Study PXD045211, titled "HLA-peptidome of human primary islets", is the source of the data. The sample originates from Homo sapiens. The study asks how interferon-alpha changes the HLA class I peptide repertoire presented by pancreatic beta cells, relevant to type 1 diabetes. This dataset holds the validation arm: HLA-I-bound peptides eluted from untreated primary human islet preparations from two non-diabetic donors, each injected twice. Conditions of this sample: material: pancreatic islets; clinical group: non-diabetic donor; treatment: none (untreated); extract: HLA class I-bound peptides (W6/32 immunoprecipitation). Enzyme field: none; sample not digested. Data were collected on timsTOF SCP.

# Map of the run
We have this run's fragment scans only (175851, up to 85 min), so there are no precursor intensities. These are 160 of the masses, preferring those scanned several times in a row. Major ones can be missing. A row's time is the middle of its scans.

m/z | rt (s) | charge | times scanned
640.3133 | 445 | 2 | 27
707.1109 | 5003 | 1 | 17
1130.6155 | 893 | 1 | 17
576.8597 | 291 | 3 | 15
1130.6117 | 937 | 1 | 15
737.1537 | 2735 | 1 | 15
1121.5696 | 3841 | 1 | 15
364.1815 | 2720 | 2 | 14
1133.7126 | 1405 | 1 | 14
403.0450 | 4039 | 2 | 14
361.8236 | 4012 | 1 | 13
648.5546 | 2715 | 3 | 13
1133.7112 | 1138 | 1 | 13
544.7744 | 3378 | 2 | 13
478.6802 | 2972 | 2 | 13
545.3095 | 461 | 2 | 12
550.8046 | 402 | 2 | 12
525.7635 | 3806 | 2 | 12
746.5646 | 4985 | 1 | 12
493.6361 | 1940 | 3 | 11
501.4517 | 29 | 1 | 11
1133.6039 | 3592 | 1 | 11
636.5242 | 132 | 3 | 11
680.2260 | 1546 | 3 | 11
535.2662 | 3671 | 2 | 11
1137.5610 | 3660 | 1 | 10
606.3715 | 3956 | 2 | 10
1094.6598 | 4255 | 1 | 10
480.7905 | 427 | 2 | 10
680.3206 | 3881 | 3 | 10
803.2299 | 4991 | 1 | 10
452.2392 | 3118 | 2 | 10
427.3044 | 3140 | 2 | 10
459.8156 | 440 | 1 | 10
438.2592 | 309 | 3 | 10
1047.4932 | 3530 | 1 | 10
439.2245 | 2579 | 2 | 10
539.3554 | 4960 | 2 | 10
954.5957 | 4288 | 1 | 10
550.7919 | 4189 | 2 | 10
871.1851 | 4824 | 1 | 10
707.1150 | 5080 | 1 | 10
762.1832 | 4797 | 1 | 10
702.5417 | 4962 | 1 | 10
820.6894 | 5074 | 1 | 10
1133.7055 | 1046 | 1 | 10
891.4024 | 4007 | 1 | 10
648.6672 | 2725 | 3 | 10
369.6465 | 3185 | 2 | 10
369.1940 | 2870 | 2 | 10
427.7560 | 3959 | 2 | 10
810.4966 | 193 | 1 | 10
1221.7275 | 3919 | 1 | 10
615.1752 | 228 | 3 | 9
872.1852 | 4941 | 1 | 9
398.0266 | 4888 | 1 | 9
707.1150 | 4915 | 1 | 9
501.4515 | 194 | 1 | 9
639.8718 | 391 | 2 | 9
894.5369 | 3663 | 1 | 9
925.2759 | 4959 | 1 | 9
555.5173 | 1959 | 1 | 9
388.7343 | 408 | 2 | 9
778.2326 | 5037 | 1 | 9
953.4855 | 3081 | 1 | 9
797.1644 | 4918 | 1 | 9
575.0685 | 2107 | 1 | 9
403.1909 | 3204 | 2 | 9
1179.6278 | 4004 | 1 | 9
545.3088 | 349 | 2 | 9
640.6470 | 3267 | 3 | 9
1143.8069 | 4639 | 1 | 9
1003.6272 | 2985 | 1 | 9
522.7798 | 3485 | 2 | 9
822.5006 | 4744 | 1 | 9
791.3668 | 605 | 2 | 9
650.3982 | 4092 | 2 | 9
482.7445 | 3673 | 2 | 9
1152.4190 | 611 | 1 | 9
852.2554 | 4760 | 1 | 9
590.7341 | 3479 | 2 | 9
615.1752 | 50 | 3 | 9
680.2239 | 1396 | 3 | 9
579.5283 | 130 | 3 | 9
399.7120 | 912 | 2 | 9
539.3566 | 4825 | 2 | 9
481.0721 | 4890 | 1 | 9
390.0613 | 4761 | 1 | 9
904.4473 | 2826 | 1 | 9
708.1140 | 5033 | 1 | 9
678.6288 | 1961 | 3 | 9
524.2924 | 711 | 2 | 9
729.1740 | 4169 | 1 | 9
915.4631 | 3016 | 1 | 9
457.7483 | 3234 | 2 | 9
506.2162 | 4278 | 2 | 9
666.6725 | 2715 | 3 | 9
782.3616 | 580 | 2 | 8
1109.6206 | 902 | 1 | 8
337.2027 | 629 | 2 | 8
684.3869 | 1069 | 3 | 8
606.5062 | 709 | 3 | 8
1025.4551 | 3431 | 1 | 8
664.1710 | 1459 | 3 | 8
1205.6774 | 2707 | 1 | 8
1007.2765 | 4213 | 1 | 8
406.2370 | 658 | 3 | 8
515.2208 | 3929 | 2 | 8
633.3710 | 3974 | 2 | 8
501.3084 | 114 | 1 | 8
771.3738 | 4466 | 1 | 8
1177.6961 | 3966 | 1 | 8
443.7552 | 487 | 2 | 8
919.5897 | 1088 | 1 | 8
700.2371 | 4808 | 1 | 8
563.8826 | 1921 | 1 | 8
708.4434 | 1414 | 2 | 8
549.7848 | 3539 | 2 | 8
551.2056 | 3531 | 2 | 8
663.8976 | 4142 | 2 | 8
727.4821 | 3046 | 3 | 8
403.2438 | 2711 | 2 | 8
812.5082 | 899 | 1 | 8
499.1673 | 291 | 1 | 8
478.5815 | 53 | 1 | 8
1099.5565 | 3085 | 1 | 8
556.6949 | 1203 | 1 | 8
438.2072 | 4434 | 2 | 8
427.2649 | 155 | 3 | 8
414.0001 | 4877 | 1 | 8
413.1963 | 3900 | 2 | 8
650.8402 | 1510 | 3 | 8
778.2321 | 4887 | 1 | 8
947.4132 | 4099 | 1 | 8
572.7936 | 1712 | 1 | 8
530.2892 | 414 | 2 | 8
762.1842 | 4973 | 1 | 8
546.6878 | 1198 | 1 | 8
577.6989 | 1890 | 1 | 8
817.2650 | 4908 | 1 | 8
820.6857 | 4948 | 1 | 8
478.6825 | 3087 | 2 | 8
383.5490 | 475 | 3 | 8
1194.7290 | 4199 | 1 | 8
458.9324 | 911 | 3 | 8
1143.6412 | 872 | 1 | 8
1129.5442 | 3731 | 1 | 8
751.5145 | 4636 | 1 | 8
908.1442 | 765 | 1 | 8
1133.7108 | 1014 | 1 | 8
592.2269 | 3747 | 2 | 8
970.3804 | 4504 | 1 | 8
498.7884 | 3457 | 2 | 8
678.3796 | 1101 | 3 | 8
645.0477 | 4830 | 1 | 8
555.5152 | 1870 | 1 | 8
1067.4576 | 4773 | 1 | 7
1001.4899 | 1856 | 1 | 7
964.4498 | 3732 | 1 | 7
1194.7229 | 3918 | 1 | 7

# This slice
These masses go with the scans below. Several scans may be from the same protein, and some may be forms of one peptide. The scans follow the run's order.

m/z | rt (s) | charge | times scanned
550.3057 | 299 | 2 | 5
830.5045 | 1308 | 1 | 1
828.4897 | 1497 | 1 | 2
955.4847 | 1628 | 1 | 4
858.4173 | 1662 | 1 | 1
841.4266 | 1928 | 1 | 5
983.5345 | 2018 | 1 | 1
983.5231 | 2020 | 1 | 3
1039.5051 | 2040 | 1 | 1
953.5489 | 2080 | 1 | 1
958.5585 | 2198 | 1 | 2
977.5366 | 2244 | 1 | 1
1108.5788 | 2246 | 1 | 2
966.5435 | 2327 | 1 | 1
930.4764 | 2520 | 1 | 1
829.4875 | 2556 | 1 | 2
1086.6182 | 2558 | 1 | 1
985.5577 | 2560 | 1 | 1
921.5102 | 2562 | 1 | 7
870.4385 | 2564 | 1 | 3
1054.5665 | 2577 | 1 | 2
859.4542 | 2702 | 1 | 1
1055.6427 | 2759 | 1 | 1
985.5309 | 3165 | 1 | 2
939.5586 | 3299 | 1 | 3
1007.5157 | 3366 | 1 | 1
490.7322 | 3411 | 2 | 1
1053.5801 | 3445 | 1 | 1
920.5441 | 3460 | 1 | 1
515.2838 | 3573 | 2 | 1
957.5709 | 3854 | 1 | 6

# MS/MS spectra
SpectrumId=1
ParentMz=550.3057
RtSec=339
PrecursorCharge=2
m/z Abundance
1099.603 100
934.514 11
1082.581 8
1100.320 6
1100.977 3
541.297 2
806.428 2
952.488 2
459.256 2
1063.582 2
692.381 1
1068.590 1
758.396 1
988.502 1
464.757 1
Best hit: RPSHLTNKF, 0.90
Marked peaks: b8-17^2+ = 459.26; p-18^2+ = 541.30; b6 = 692.38; b7 = 806.43; b8 = 934.51; p = 1099.60

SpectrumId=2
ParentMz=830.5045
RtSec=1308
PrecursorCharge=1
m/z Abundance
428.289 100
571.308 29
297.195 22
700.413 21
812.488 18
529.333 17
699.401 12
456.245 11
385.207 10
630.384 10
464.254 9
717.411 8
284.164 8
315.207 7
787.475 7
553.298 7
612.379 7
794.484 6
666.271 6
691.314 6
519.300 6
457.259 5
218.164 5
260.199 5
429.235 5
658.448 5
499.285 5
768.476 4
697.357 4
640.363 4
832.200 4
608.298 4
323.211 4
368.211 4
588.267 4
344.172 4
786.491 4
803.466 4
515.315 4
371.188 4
Best hit: ISTTPAKL, 0.98
Marked peaks: y2 = 260.20; PAK internal = 297.20; TTPA internal = 371.19; b4-18 = 385.21; y4 = 428.29; y5 = 529.33; b6-18 = 553.30; b6 = 571.31; y6-18 = 612.38; y6 = 630.38; b7 = 699.40; y7 = 717.41; p-18 = 812.49

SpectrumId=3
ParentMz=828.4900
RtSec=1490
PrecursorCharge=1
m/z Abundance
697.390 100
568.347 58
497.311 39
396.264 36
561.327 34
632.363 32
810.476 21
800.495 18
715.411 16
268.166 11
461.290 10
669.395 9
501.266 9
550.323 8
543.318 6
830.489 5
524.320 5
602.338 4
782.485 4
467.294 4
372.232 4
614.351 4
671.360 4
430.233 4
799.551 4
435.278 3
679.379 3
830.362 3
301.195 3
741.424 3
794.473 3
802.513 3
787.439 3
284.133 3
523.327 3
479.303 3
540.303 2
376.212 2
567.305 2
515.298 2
Best hit: PVAKTAEL, 0.98
Marked peaks: b3 = 268.17; b4 = 396.26; KTAE internal = 430.23; b5-18 = 479.30; b5 = 497.31; y5-18 = 543.32; y5 = 561.33; b6 = 568.35; y6-18 = 614.35; y6 = 632.36; a7 = 669.40; b7-18 = 679.38; b7 = 697.39; p-18 = 810.48

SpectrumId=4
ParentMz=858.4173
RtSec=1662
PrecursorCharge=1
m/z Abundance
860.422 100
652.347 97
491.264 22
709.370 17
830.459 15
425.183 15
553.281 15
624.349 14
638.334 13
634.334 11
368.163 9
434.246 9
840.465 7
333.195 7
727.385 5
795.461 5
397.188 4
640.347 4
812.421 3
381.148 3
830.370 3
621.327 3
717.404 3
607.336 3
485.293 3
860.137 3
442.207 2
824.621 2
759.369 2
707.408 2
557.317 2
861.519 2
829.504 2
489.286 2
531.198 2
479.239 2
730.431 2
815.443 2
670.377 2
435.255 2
Best hit: GYFGKVGM, 0.99
Marked peaks: FGK internal = 333.20; b3 = 368.16; a4 = 397.19; b4 = 425.18; y4 = 434.25; y4 M+1 = 435.26; y5 = 491.26; b5 = 553.28; a6 = 624.35; b6-18 = 634.33; y6 = 638.33; b6 = 652.35; b7 = 709.37

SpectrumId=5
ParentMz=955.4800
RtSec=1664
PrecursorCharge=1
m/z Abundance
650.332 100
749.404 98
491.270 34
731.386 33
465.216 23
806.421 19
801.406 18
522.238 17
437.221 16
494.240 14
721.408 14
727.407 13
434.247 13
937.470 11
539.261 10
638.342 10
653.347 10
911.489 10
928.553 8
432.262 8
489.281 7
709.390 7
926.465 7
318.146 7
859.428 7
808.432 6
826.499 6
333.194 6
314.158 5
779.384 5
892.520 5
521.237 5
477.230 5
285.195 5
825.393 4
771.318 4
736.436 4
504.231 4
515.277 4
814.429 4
Relative to scan 4, the neutral mass is about 97.06 Da heavier. The peaks in common include that scan's y4, y5 and y6. Shifted by that mass: that scan's b3 to 465.22 (b4 here), b4 to 522.24 (b5 here), b5 to 650.33 (b6 here), b6 to 749.40 (b7 here), b7 to 806.42 (b8 here).
Best hit: PGYFGKVGM, 0.99
Marked peaks: GKV internal = 285.20; b3 = 318.15; FGK internal = 333.19; FGKV internal = 432.26; y4 = 434.25; a4 = 437.22; b4 = 465.22; y5 = 491.27; a5 = 494.24; b5-18 = 504.23; b5 = 522.24; y6 = 638.34; b6 = 650.33; a7 = 721.41; b7-18 = 731.39; b7 = 749.40; y7 = 801.41; b8 = 806.42; p-18 = 937.47

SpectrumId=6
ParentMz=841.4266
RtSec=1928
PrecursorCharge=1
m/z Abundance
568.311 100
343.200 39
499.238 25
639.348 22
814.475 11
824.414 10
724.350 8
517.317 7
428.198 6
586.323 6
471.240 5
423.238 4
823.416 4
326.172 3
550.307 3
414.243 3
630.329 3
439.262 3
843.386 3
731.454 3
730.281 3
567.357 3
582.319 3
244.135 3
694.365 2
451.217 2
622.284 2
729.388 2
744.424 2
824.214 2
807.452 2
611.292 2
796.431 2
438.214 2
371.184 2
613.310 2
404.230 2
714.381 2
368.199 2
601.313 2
Best hit: AMAPGAPQV, 0.99
Marked peaks: y3 = 343.20; b4 = 371.18; y4 = 414.24; b5 = 428.20; a6 = 471.24; b6 = 499.24; y6 = 568.31; y7 = 639.35; b8 = 724.35; p-18 = 823.42; p-17 = 824.41

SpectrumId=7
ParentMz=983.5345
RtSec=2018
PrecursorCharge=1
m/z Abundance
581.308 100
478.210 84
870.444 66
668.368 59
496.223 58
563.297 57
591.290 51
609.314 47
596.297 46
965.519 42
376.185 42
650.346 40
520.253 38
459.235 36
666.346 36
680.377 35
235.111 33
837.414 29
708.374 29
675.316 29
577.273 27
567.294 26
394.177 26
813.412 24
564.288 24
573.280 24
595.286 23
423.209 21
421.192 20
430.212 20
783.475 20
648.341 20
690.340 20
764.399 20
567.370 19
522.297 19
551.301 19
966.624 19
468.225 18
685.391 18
Best hit: IGFGSFVEK, 0.60; or LGFGSFVEK, 0.40
The I/L forms fit the peaks equally well.
Marked peaks for the first candidate: FVE internal = 376.19; y4 = 522.30; a6 = 581.31; b6-18 = 591.29; b6 = 609.31; y6-18 = 648.34; y6 = 666.35; a7 = 680.38; b7-18 = 690.34; b7 = 708.37; y7 = 813.41; b8 = 837.41; y8 = 870.44; p-18 = 965.52

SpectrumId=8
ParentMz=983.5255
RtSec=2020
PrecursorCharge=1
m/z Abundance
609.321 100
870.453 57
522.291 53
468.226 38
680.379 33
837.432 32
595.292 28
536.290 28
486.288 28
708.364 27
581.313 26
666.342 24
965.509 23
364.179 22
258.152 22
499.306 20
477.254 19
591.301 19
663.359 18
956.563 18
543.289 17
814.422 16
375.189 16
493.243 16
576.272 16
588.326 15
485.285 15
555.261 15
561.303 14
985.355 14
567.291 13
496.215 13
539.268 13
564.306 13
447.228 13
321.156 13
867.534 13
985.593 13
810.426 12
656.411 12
Best hit: IGFGSFVEK, 0.60; or LGFGSFVEK, 0.40
The I/L forms fit the peaks equally well.
Marked peaks for the first candidate: b4 = 375.19; y4 = 522.29; a6 = 581.31; b6-18 = 591.30; b6 = 609.32; y6 = 666.34; a7 = 680.38; b7 = 708.36; b8 = 837.43; y8 = 870.45; p-18 = 965.51

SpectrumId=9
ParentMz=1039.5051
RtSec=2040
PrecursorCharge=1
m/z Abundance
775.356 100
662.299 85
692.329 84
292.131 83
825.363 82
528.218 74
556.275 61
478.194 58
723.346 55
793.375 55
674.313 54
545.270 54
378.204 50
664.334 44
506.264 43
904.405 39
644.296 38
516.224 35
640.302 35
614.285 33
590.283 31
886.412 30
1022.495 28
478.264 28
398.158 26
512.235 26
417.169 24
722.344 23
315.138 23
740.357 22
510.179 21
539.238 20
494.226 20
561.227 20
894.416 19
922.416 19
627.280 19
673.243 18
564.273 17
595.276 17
Best hit: TLYQGETEV, 0.99
Marked peaks: YQ internal = 292.13; b3 = 378.20; GETE internal = 417.17; YQGE internal = 478.19; a4 = 478.26; b4 = 506.26; y5-18 = 516.22; b5-18 = 545.27; y6-18 = 644.30; y6 = 662.30; a6 = 664.33; b6-18 = 674.31; b6 = 692.33; b7-18 = 775.36; b7 = 793.38; y7 = 825.36; a8 = 894.42; b8-18 = 904.41; b8 = 922.42

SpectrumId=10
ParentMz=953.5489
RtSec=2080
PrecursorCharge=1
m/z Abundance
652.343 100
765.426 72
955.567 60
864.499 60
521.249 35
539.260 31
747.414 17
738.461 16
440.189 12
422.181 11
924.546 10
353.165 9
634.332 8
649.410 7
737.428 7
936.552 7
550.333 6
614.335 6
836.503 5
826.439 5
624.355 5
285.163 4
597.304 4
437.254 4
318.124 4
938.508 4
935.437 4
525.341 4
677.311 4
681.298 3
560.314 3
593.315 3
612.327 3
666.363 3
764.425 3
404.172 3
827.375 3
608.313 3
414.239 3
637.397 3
Best hit: SQHSVLLVA, 0.99
Marked peaks: b3 = 353.17; b4-18 = 422.18; HSVL internal = 437.25; b4 = 440.19; b5-18 = 521.25; b5 = 539.26; a6 = 624.36; b6-18 = 634.33; b6 = 652.34; a7 = 737.43; y7 = 738.46; b7-18 = 747.41; b7 = 765.43; a8 = 836.50; b8 = 864.50

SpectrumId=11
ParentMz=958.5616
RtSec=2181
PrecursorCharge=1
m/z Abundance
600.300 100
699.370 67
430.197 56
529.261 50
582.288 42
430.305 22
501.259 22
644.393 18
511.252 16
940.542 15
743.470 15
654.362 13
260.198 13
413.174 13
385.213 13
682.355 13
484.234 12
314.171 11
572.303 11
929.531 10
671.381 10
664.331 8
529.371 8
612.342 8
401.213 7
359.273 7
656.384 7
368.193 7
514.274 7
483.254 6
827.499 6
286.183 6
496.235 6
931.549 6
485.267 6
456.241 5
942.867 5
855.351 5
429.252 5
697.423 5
Best hit: SQVDVAVKI, 0.99
Marked peaks: y2 = 260.20; VDV internal = 314.17; y3 = 359.27; VDVA internal = 385.21; b4-17 = 413.17; b4 = 430.20; y4 = 430.31; b5-18 = 511.25; b5 = 529.26; y5 = 529.37; a6 = 572.30; b6-18 = 582.29; b6 = 600.30; y6 = 644.39; a7 = 671.38; b7-17 = 682.36; b7 = 699.37; y7 = 743.47; p-18 = 940.54

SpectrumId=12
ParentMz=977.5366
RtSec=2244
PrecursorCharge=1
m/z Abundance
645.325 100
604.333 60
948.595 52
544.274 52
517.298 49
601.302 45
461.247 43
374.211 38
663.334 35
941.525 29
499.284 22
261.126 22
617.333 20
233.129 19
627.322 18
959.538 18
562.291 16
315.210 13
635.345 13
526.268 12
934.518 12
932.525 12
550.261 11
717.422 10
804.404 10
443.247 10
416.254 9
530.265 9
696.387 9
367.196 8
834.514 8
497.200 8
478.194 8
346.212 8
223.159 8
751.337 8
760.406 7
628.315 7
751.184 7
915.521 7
Best hit: PYISTTPAK, 0.99
Marked peaks: a2 = 233.13; b2 = 261.13; y3 = 315.21; a3 = 346.21; b3 = 374.21; y4 = 416.25; b4-18 = 443.25; b4 = 461.25; y5-18 = 499.28; y5 = 517.30; b5-18 = 544.27; b5 = 562.29; y6 = 604.33; a6 = 635.35; b6-18 = 645.33; b6 = 663.33; y7 = 717.42; b7 = 760.41; p-18 = 959.54

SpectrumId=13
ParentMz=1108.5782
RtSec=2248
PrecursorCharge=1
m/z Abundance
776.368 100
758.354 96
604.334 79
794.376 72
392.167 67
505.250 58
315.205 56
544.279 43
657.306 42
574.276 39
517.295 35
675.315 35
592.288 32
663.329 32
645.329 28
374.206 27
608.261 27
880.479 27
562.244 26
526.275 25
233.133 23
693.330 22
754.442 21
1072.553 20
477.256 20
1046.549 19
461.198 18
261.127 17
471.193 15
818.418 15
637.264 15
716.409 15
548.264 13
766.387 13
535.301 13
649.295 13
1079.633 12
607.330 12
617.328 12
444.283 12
Compared with scan 12, the neutral mass is about 131.04 Da heavier. Recurring here: that scan's y3, y5 and y6. Shifted by that mass: scan 12's b2 to 392.17 (b3 here), b3 to 505.25 (b4 here), b4 to 592.29 (b5 here), b5 to 693.33 (b6 here), b6 to 794.38 (b7 here).
Best hit: MPYISTTPAK, 0.99
Marked peaks: PY-28 internal = 233.13; PY internal = 261.13; y3 = 315.21; PYI internal = 374.21; b3 = 392.17; a4 = 477.26; b4 = 505.25; y5 = 517.30; b5-18 = 574.28; b5 = 592.29; y6 = 604.33; PYISTT internal = 663.33; b6-18 = 675.32; b6 = 693.33; a7 = 766.39; b7-18 = 776.37; b7 = 794.38; y8 = 880.48

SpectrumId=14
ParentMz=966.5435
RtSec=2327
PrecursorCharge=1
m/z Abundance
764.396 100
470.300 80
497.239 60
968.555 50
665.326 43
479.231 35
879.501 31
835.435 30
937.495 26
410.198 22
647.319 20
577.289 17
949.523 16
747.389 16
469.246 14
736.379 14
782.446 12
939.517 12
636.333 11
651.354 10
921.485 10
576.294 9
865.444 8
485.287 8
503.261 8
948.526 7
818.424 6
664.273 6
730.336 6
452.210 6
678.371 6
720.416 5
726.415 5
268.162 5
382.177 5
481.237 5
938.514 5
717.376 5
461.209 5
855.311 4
Best hit: SPPSQPAVAL, 0.99
Marked peaks: PAV internal = 268.16; a5 = 469.25; y5 = 470.30; b5-18 = 479.23; PSQPA internal = 481.24; b5 = 497.24; b7-18 = 647.32; b7 = 665.33; b8 = 764.40; y8 = 782.45; b9 = 835.44; y9 = 879.50; p-18 = 948.53

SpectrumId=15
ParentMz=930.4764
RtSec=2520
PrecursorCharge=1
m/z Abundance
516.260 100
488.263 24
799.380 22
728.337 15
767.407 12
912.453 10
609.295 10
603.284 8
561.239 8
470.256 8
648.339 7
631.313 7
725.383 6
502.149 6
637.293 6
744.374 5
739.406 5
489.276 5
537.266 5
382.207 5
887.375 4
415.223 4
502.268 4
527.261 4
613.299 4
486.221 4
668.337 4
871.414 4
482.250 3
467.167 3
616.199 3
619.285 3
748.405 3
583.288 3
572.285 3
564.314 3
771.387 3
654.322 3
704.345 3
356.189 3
Best hit: [-17.0265]-QPIGHPDAL, 0.99
Marked peaks: y4 = 415.22; a5 = 488.26; b5 = 516.26; y6 = 609.30; b6 = 613.30; b7 = 728.34; a8 = 771.39; b8 = 799.38; p-18 = 912.45

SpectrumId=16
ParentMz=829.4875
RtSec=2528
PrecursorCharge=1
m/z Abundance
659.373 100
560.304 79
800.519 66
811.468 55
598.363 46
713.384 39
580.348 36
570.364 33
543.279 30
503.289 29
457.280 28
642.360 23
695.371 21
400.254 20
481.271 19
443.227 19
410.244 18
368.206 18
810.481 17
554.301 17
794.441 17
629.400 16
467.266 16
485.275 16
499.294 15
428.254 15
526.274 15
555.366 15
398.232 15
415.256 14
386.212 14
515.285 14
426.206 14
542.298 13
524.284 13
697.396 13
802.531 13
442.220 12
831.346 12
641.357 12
Best hit: AVVGTGLNV, 0.85; or GLVNTLVN, 0.15
Another sequence also explains some of the peaks.
Marked peaks for the first candidate: TGLN internal = 386.21; a5 = 400.25; b5-18 = 410.24; b5 = 428.25; a6 = 457.28; b6-18 = 467.27; b6 = 485.28; y5 = 503.29; y6-18 = 542.30; y6-17 = 543.28; y6 = 560.30; a7 = 570.36; b7-18 = 580.35; b7 = 598.36; y7-18 = 641.36; y7-17 = 642.36; y7 = 659.37; b8-17 = 695.37; p-18 = 811.47

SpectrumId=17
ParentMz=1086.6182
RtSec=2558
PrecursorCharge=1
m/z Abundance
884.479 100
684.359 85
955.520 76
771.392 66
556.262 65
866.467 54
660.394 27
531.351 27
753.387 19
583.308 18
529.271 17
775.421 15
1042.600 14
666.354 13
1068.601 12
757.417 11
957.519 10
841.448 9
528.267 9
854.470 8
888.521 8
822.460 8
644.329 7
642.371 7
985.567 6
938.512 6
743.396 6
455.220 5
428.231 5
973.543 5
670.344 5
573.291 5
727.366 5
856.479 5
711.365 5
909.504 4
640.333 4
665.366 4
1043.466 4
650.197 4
Best hit: TPLDEKSLAL, 0.99
Marked peaks: PLDE internal = 455.22; a5 = 528.27; y5 = 531.35; b5 = 556.26; PLDEK internal = 583.31; y6 = 660.39; b6-18 = 666.35; PLDEKS internal = 670.34; b6 = 684.36; a7 = 743.40; b7-18 = 753.39; y7-18 = 757.42; b7 = 771.39; y7 = 775.42; a8 = 856.48; b8-18 = 866.47; b8 = 884.48; y8 = 888.52; b9 = 955.52; y9 = 985.57; p-18 = 1068.60

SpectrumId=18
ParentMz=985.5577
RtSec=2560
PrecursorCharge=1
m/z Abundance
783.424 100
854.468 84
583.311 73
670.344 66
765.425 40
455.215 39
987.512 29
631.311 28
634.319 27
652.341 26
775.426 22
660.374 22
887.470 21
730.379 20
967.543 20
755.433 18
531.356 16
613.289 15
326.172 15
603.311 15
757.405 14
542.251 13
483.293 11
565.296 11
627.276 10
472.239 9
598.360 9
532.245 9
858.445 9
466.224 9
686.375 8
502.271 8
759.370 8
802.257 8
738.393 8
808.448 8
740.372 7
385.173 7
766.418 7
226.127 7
Relative to scan 17, the neutral mass is about 101.06 Da lighter. The peaks in common include that scan's y5 and y7. Moved by the same mass: that scan's b6 to 583.31 (b5 here), b7 to 670.34 (b6 here), b8 to 783.42 (b7 here), b9 to 854.47 (b8 here).
Best hit: PLDEKSLAL, 0.99
Marked peaks: b3 = 326.17; b4 = 455.22; y5 = 531.36; b5-18 = 565.30; b5 = 583.31; b6-18 = 652.34; b6 = 670.34; a7 = 755.43; y7-18 = 757.41; b7-18 = 765.43; b7-18 M+1 = 766.42; y7 = 775.43; b7 = 783.42; b8 = 854.47; p-18 = 967.54

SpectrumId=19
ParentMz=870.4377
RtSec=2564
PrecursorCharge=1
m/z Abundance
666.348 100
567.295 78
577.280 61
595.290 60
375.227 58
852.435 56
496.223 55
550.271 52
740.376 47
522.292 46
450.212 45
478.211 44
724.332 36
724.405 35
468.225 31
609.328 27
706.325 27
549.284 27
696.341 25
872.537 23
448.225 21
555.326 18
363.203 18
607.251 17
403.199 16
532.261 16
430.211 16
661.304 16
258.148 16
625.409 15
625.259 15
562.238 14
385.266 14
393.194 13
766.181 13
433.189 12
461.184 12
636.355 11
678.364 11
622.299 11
Best hit: GFGSFVEK, 0.99
Marked peaks: y2-18 = 258.15; y3 = 375.23; a5 = 468.23; b5-18 = 478.21; b5 = 496.22; y4 = 522.29; a6 = 567.30; b6-18 = 577.28; b6 = 595.29; y5 = 609.33; y6 = 666.35; a7 = 696.34; b7-18 = 706.33; b7 = 724.33; p-18 = 852.44

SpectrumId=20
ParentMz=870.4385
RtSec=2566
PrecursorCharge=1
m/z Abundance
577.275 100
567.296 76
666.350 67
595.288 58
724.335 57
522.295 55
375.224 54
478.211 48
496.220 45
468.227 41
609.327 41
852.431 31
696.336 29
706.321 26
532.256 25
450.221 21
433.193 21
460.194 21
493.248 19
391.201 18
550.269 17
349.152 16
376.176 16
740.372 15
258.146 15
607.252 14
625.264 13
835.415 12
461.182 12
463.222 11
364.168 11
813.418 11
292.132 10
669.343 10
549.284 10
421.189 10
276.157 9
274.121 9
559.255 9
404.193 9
The same precursor as scan 19 and at about the same time. Recurring here: that scan's b5, b6, b7, y3, y4, y5 and y6.
Best hit: GFGSFVEK, 0.99
Marked peaks: y2-18 = 258.15; FGS-18 internal = 274.12; y2 = 276.16; FGS internal = 292.13; b4 = 349.15; y3 = 375.22; GSFV internal = 391.20; SFVE internal = 463.22; a5 = 468.23; b5-18 = 478.21; b5 = 496.22; y4 = 522.30; a6 = 567.30; b6-18 = 577.28; b6 = 595.29; y5 = 609.33; y6 = 666.35; a7 = 696.34; b7-18 = 706.32; b7 = 724.34; y7 = 813.42; p-18 = 852.43

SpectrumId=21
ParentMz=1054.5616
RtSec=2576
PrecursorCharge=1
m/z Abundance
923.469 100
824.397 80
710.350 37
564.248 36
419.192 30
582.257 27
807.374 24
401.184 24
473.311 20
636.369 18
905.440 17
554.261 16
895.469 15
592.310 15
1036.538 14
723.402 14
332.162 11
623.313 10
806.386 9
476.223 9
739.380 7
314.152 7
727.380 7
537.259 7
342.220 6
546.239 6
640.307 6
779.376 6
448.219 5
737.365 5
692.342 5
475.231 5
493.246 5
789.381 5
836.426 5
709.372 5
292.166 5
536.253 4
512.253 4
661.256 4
Best hit: SPFSYKNVL, 0.99
Marked peaks: YK internal = 292.17; b3 = 332.16; KNV internal = 342.22; b4-18 = 401.18; b4 = 419.19; y4 = 473.31; SYKN internal = 493.25; a5 = 554.26; b5-18 = 564.25; b5 = 582.26; PFSYK internal = 623.31; y5 = 636.37; b6-18 = 692.34; b6 = 710.35; y6 = 723.40; PFSYKN internal = 737.37; b7-18 = 806.39; b7-17 = 807.37; b7 = 824.40; a8 = 895.47; b8-18 = 905.44; b8 = 923.47; p-18 = 1036.54

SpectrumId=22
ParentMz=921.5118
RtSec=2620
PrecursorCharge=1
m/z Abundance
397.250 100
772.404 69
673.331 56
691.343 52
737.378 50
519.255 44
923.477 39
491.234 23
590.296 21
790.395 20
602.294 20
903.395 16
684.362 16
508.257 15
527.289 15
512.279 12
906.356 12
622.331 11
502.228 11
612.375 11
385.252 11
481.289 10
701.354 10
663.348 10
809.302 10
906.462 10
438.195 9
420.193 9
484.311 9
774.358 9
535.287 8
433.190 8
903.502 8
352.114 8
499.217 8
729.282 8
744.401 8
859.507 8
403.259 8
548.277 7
Best hit: YQGAVATVI, 0.98
Marked peaks: y4-18 = 385.25; y4 = 403.26; b4 = 420.19; y5-18 = 484.31; b5-17 = 502.23; b5 = 519.26; b6 = 590.30; y7-18 = 612.38; a7 = 663.35; b7-18 = 673.33; b7 = 691.34; b8-18 = 772.40; b8 = 790.40; p-18 = 903.50

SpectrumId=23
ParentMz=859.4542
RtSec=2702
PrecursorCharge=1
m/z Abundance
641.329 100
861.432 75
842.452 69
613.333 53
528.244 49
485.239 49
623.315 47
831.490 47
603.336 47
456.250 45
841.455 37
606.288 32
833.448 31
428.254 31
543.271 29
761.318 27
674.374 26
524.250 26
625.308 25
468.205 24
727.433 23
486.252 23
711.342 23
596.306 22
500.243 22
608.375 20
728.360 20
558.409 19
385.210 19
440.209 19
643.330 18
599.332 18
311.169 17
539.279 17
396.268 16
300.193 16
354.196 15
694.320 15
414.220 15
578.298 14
Best hit: GQALDGVSI, 0.95
Marked peaks: y3-18 = 300.19; LDGV internal = 385.21; b5-17 = 468.21; b5 = 485.24; b6-18 = 524.25; y6 = 603.34; a7 = 613.33; b7-18 = 623.32; b7 = 641.33; y7 = 674.37; b8-17 = 711.34; b8 = 728.36

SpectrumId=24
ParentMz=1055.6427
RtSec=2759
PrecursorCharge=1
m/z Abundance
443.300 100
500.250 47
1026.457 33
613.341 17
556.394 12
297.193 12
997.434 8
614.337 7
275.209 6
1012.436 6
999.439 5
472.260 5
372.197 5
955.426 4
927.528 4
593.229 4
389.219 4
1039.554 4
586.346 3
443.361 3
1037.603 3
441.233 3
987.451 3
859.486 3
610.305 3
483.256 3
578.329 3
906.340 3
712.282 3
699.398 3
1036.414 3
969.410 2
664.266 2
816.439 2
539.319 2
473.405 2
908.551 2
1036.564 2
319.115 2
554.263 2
Best hit: [-17.0265]-QLFQLPAKK, 0.95
Marked peaks: y2 = 275.21; PAK internal = 297.19; b3 = 372.20; LFQ internal = 389.22; y4 = 443.30; a4 = 472.26; b4 = 500.25; y5 = 556.39; b5 = 613.34; b5 M+1 = 614.34; p-18 = 1037.60

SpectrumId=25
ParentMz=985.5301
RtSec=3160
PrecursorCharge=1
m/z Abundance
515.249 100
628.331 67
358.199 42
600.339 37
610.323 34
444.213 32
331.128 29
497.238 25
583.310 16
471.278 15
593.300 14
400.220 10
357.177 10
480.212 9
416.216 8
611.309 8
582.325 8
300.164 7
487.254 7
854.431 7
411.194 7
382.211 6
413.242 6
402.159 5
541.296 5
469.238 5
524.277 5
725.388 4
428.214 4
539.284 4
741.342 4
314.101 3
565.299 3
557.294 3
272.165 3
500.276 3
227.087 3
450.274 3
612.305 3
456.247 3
Best hit: ALSQDIPEI, 0.95
Marked peaks: b3 = 272.17; SQD internal = 331.13; QDI internal = 357.18; y3 = 358.20; b4-18 = 382.21; b4 = 400.22; LSQD internal = 444.21; y4 = 471.28; a5 = 487.25; b5-18 = 497.24; b5 = 515.25; a6 = 600.34; b6-18 = 610.32; b6-17 = 611.31; b6-17 M+1 = 612.31; b6 = 628.33; b7 = 725.39; b8 = 854.43

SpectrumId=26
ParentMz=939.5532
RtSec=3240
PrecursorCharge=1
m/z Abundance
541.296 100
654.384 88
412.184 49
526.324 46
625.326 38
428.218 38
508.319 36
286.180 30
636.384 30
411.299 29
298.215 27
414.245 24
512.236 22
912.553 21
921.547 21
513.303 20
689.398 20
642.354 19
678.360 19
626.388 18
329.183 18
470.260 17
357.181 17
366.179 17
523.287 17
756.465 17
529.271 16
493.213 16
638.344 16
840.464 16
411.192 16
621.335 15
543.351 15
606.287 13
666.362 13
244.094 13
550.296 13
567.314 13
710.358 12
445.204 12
Best hit: ALLLDQPAV, 0.99
Marked peaks: DQ internal = 244.09; y3 = 286.18; b3 = 298.22; LDQ internal = 357.18; b4 = 411.30; DQPA internal = 412.18; y4 = 414.25; LLDQ internal = 470.26; b5-18 = 508.32; y5-17 = 512.24; b5 = 526.32; y5 = 529.27; y6-17 = 625.33; a6 = 626.39; b6-18 = 636.38; y6 = 642.35; b6 = 654.38; p-18 = 921.55

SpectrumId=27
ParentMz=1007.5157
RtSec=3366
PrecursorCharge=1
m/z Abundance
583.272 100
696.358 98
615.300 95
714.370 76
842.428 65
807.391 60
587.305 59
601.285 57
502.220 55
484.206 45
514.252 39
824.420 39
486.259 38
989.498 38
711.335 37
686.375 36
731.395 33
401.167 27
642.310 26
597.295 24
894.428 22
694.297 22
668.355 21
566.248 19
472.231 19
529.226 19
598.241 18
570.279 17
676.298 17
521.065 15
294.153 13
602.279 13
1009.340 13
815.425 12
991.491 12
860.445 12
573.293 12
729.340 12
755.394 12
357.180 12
Best hit: ISIGDEVQF, 0.98
Marked peaks: EVQ internal = 357.18; GDEV internal = 401.17; b5 = 486.26; a6 = 587.31; b6-18 = 597.30; b6 = 615.30; y6-18 = 676.30; a7 = 686.38; b7-18 = 696.36; b7 = 714.37; y7 = 807.39; b8-18 = 824.42; b8 = 842.43; y8 = 894.43; p-18 = 989.50

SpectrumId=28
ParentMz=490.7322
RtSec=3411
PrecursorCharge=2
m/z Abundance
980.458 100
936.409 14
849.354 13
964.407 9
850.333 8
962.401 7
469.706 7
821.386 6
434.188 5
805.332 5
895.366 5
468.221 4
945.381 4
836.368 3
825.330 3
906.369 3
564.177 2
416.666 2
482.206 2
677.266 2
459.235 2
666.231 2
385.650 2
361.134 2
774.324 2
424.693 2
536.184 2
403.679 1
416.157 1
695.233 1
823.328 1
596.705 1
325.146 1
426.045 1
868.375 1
Best hit: no reliable match

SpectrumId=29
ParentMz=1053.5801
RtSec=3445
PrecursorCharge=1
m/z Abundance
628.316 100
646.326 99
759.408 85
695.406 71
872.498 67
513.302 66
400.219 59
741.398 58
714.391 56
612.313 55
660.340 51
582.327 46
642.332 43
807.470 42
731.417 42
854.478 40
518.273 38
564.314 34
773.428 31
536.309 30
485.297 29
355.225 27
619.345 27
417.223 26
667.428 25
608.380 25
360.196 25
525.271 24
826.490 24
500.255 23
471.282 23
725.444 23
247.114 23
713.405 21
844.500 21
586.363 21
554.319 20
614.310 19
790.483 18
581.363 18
Best hit: VM[+15.9949]LGTQLLY, 0.99
Marked peaks: b2 = 247.11; b3 = 360.20; LGTQ internal = 400.22; b4 = 417.22; b5-18 = 500.26; b5 = 518.27; y4 = 536.31; b6-64 = 582.33; y5-18 = 619.35; b6-18 = 628.32; b6 = 646.33; b7-64 = 695.41; a7 = 731.42; b7-18 = 741.40; b7 = 759.41; y7 = 807.47; a8 = 844.50; b8-18 = 854.48; b8 = 872.50

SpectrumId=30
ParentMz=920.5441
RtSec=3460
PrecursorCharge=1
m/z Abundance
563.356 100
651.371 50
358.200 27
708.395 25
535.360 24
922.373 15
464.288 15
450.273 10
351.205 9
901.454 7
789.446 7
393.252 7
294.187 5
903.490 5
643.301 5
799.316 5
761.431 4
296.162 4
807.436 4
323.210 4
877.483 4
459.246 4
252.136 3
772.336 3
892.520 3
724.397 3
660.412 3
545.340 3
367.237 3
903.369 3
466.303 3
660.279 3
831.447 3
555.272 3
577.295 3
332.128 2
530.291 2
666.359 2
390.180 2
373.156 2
Best hit: VLGPPVPEI, 0.99
Marked peaks: GPP internal = 252.14; PPV internal = 294.19; GPPV internal = 351.21; y3 = 358.20; b4 = 367.24; b5 = 464.29; a6 = 535.36; b6-18 = 545.34; b6 = 563.36; y6 = 651.37; b7 = 660.41; y7 = 708.40; b8 = 789.45

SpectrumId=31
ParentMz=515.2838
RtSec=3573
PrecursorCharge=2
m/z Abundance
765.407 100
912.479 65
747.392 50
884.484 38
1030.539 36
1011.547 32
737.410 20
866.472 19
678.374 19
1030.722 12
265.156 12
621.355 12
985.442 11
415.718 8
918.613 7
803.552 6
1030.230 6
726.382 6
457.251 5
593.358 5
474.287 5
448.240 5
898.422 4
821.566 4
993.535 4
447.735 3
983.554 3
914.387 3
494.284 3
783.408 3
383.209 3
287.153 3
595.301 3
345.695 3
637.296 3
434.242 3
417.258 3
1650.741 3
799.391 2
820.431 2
Best hit: FRIGFGSFV, 0.60; or FRLGFGSFV, 0.40
The I/L forms fit the peaks equally well.
Marked peaks for the first candidate: y2 = 265.16; b2-17 = 287.15; b7^2+ = 383.21; b3 = 417.26; b8-18^2+ = 447.74; b4-17 = 457.25; b4 = 474.29; a5 = 593.36; b5 = 621.36; b6 = 678.37; y7 = 726.38; a7 = 737.41; b7-18 = 747.39; b7 = 765.41; a8 = 884.48; b8 = 912.48

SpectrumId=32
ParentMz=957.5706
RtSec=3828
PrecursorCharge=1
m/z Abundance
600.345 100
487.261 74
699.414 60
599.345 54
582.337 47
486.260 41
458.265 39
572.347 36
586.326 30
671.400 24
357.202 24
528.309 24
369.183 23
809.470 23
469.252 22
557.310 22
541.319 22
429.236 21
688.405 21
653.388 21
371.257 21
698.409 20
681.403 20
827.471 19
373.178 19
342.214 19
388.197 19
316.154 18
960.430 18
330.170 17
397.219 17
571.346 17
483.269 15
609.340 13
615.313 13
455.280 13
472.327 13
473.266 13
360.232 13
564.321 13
Best hit: LSDGIAILVG, 0.85; or another sequence or form, 0.15
Marked peaks: b3 = 316.15; b4 = 373.18; a5 = 458.27; y5 = 472.33; b5 = 486.26; b6 = 557.31

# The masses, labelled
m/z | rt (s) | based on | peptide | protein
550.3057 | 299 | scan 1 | RPSHLTNKF | PDIA3
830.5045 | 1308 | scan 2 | ISTTPAKL | ITGB1
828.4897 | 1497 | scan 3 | PVAKTAEL | NUP153
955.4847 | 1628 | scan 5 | PGYFGKVGM | RPL27A
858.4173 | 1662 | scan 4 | GYFGKVGM | RPL27A
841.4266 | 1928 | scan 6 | AMAPGAPQV | HSPG2
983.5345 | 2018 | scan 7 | IGFGSFVEK (I or L uncertain) | ITGB1 (or a close relative)
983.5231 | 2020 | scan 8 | IGFGSFVEK (I or L uncertain) | ITGB1 (or a close relative)
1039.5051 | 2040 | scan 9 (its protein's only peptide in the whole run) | TLYQGETEV | NR1H4 (rests on one peptide)
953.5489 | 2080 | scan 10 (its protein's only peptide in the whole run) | SQHSVLLVA | UEVLD (rests on one peptide)
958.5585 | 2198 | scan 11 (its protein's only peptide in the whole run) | SQVDVAVKI | PMS2 (rests on one peptide)
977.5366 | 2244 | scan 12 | PYISTTPAK | ITGB1
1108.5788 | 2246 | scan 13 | MPYISTTPAK | ITGB1
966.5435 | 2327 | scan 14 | SPPSQPAVAL | SAP130
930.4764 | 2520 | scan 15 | [-17.0265]-QPIGHPDAL | POLGARF
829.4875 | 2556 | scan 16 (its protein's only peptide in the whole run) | AVVGTGLNV | LIPH (rests on one peptide)
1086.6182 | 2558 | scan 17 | TPLDEKSLAL | MORF4L2 (or a close relative)
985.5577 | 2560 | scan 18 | PLDEKSLAL | MORF4L2 (or a close relative)
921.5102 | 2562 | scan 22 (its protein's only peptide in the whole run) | YQGAVATVI | PITPNM1 (rests on one peptide)
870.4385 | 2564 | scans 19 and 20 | GFGSFVEK | ITGB1 (or a close relative)
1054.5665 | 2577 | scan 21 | SPFSYKNVL | ITGB1
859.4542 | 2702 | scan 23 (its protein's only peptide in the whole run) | GQALDGVSI | RPA1 (rests on one peptide)
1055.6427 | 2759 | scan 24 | [-17.0265]-QLFQLPAKK | MORF4L2
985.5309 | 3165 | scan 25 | ALSQDIPEI | EDC4
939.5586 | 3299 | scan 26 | ALLLDQPAV | POLGARF
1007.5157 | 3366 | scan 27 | ISIGDEVQF | ITGB1
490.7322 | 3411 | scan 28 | unknown | -
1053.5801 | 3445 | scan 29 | VM[+15.9949]LGTQLLY | MORF4L2 (or a close relative)
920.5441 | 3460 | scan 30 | VLGPPVPEI | SAP130
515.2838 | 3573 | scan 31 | FRIGFGSFV (I or L uncertain) | ITGB1 (or a close relative)
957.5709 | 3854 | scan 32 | LSDGIAILVG | -

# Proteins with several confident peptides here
- Scans 2, 7, 8, 12, 13, 19, 20, 21, 27 and 31: 8 peptides of Integrin beta-1 (ITGB1, P05556). These scans cover residues 180-190, 193-203, 215-223 and 418-426 of its 798 residues. 3 of the peptides could also come from a close relative.
- Scans 4 and 5: 2 peptides of Large ribosomal subunit protein uL15 (RPL27A, P46776). These scans cover residues 50-58 of its 148 residues.
- Scans 14 and 30: 2 peptides of Histone deacetylase complex subunit SAP130 (SAP130, Q9H0E3). These scans cover residues 732-741 and 774-782 of its 1048 residues.
- Scans 15 and 26: 2 peptides of POLG alternative reading frame (POLGARF, A0A3B3IS91). These scans cover residues 90-98 and 250-258 of its 260 residues.
- Scans 17, 18, 24 and 29: 4 peptides of Mortality factor 4-like protein 2 (MORF4L2, Q15014). These scans cover residues 145-153, 192-200 and 242-251 of its 288 residues. 3 of the peptides could also come from a close relative.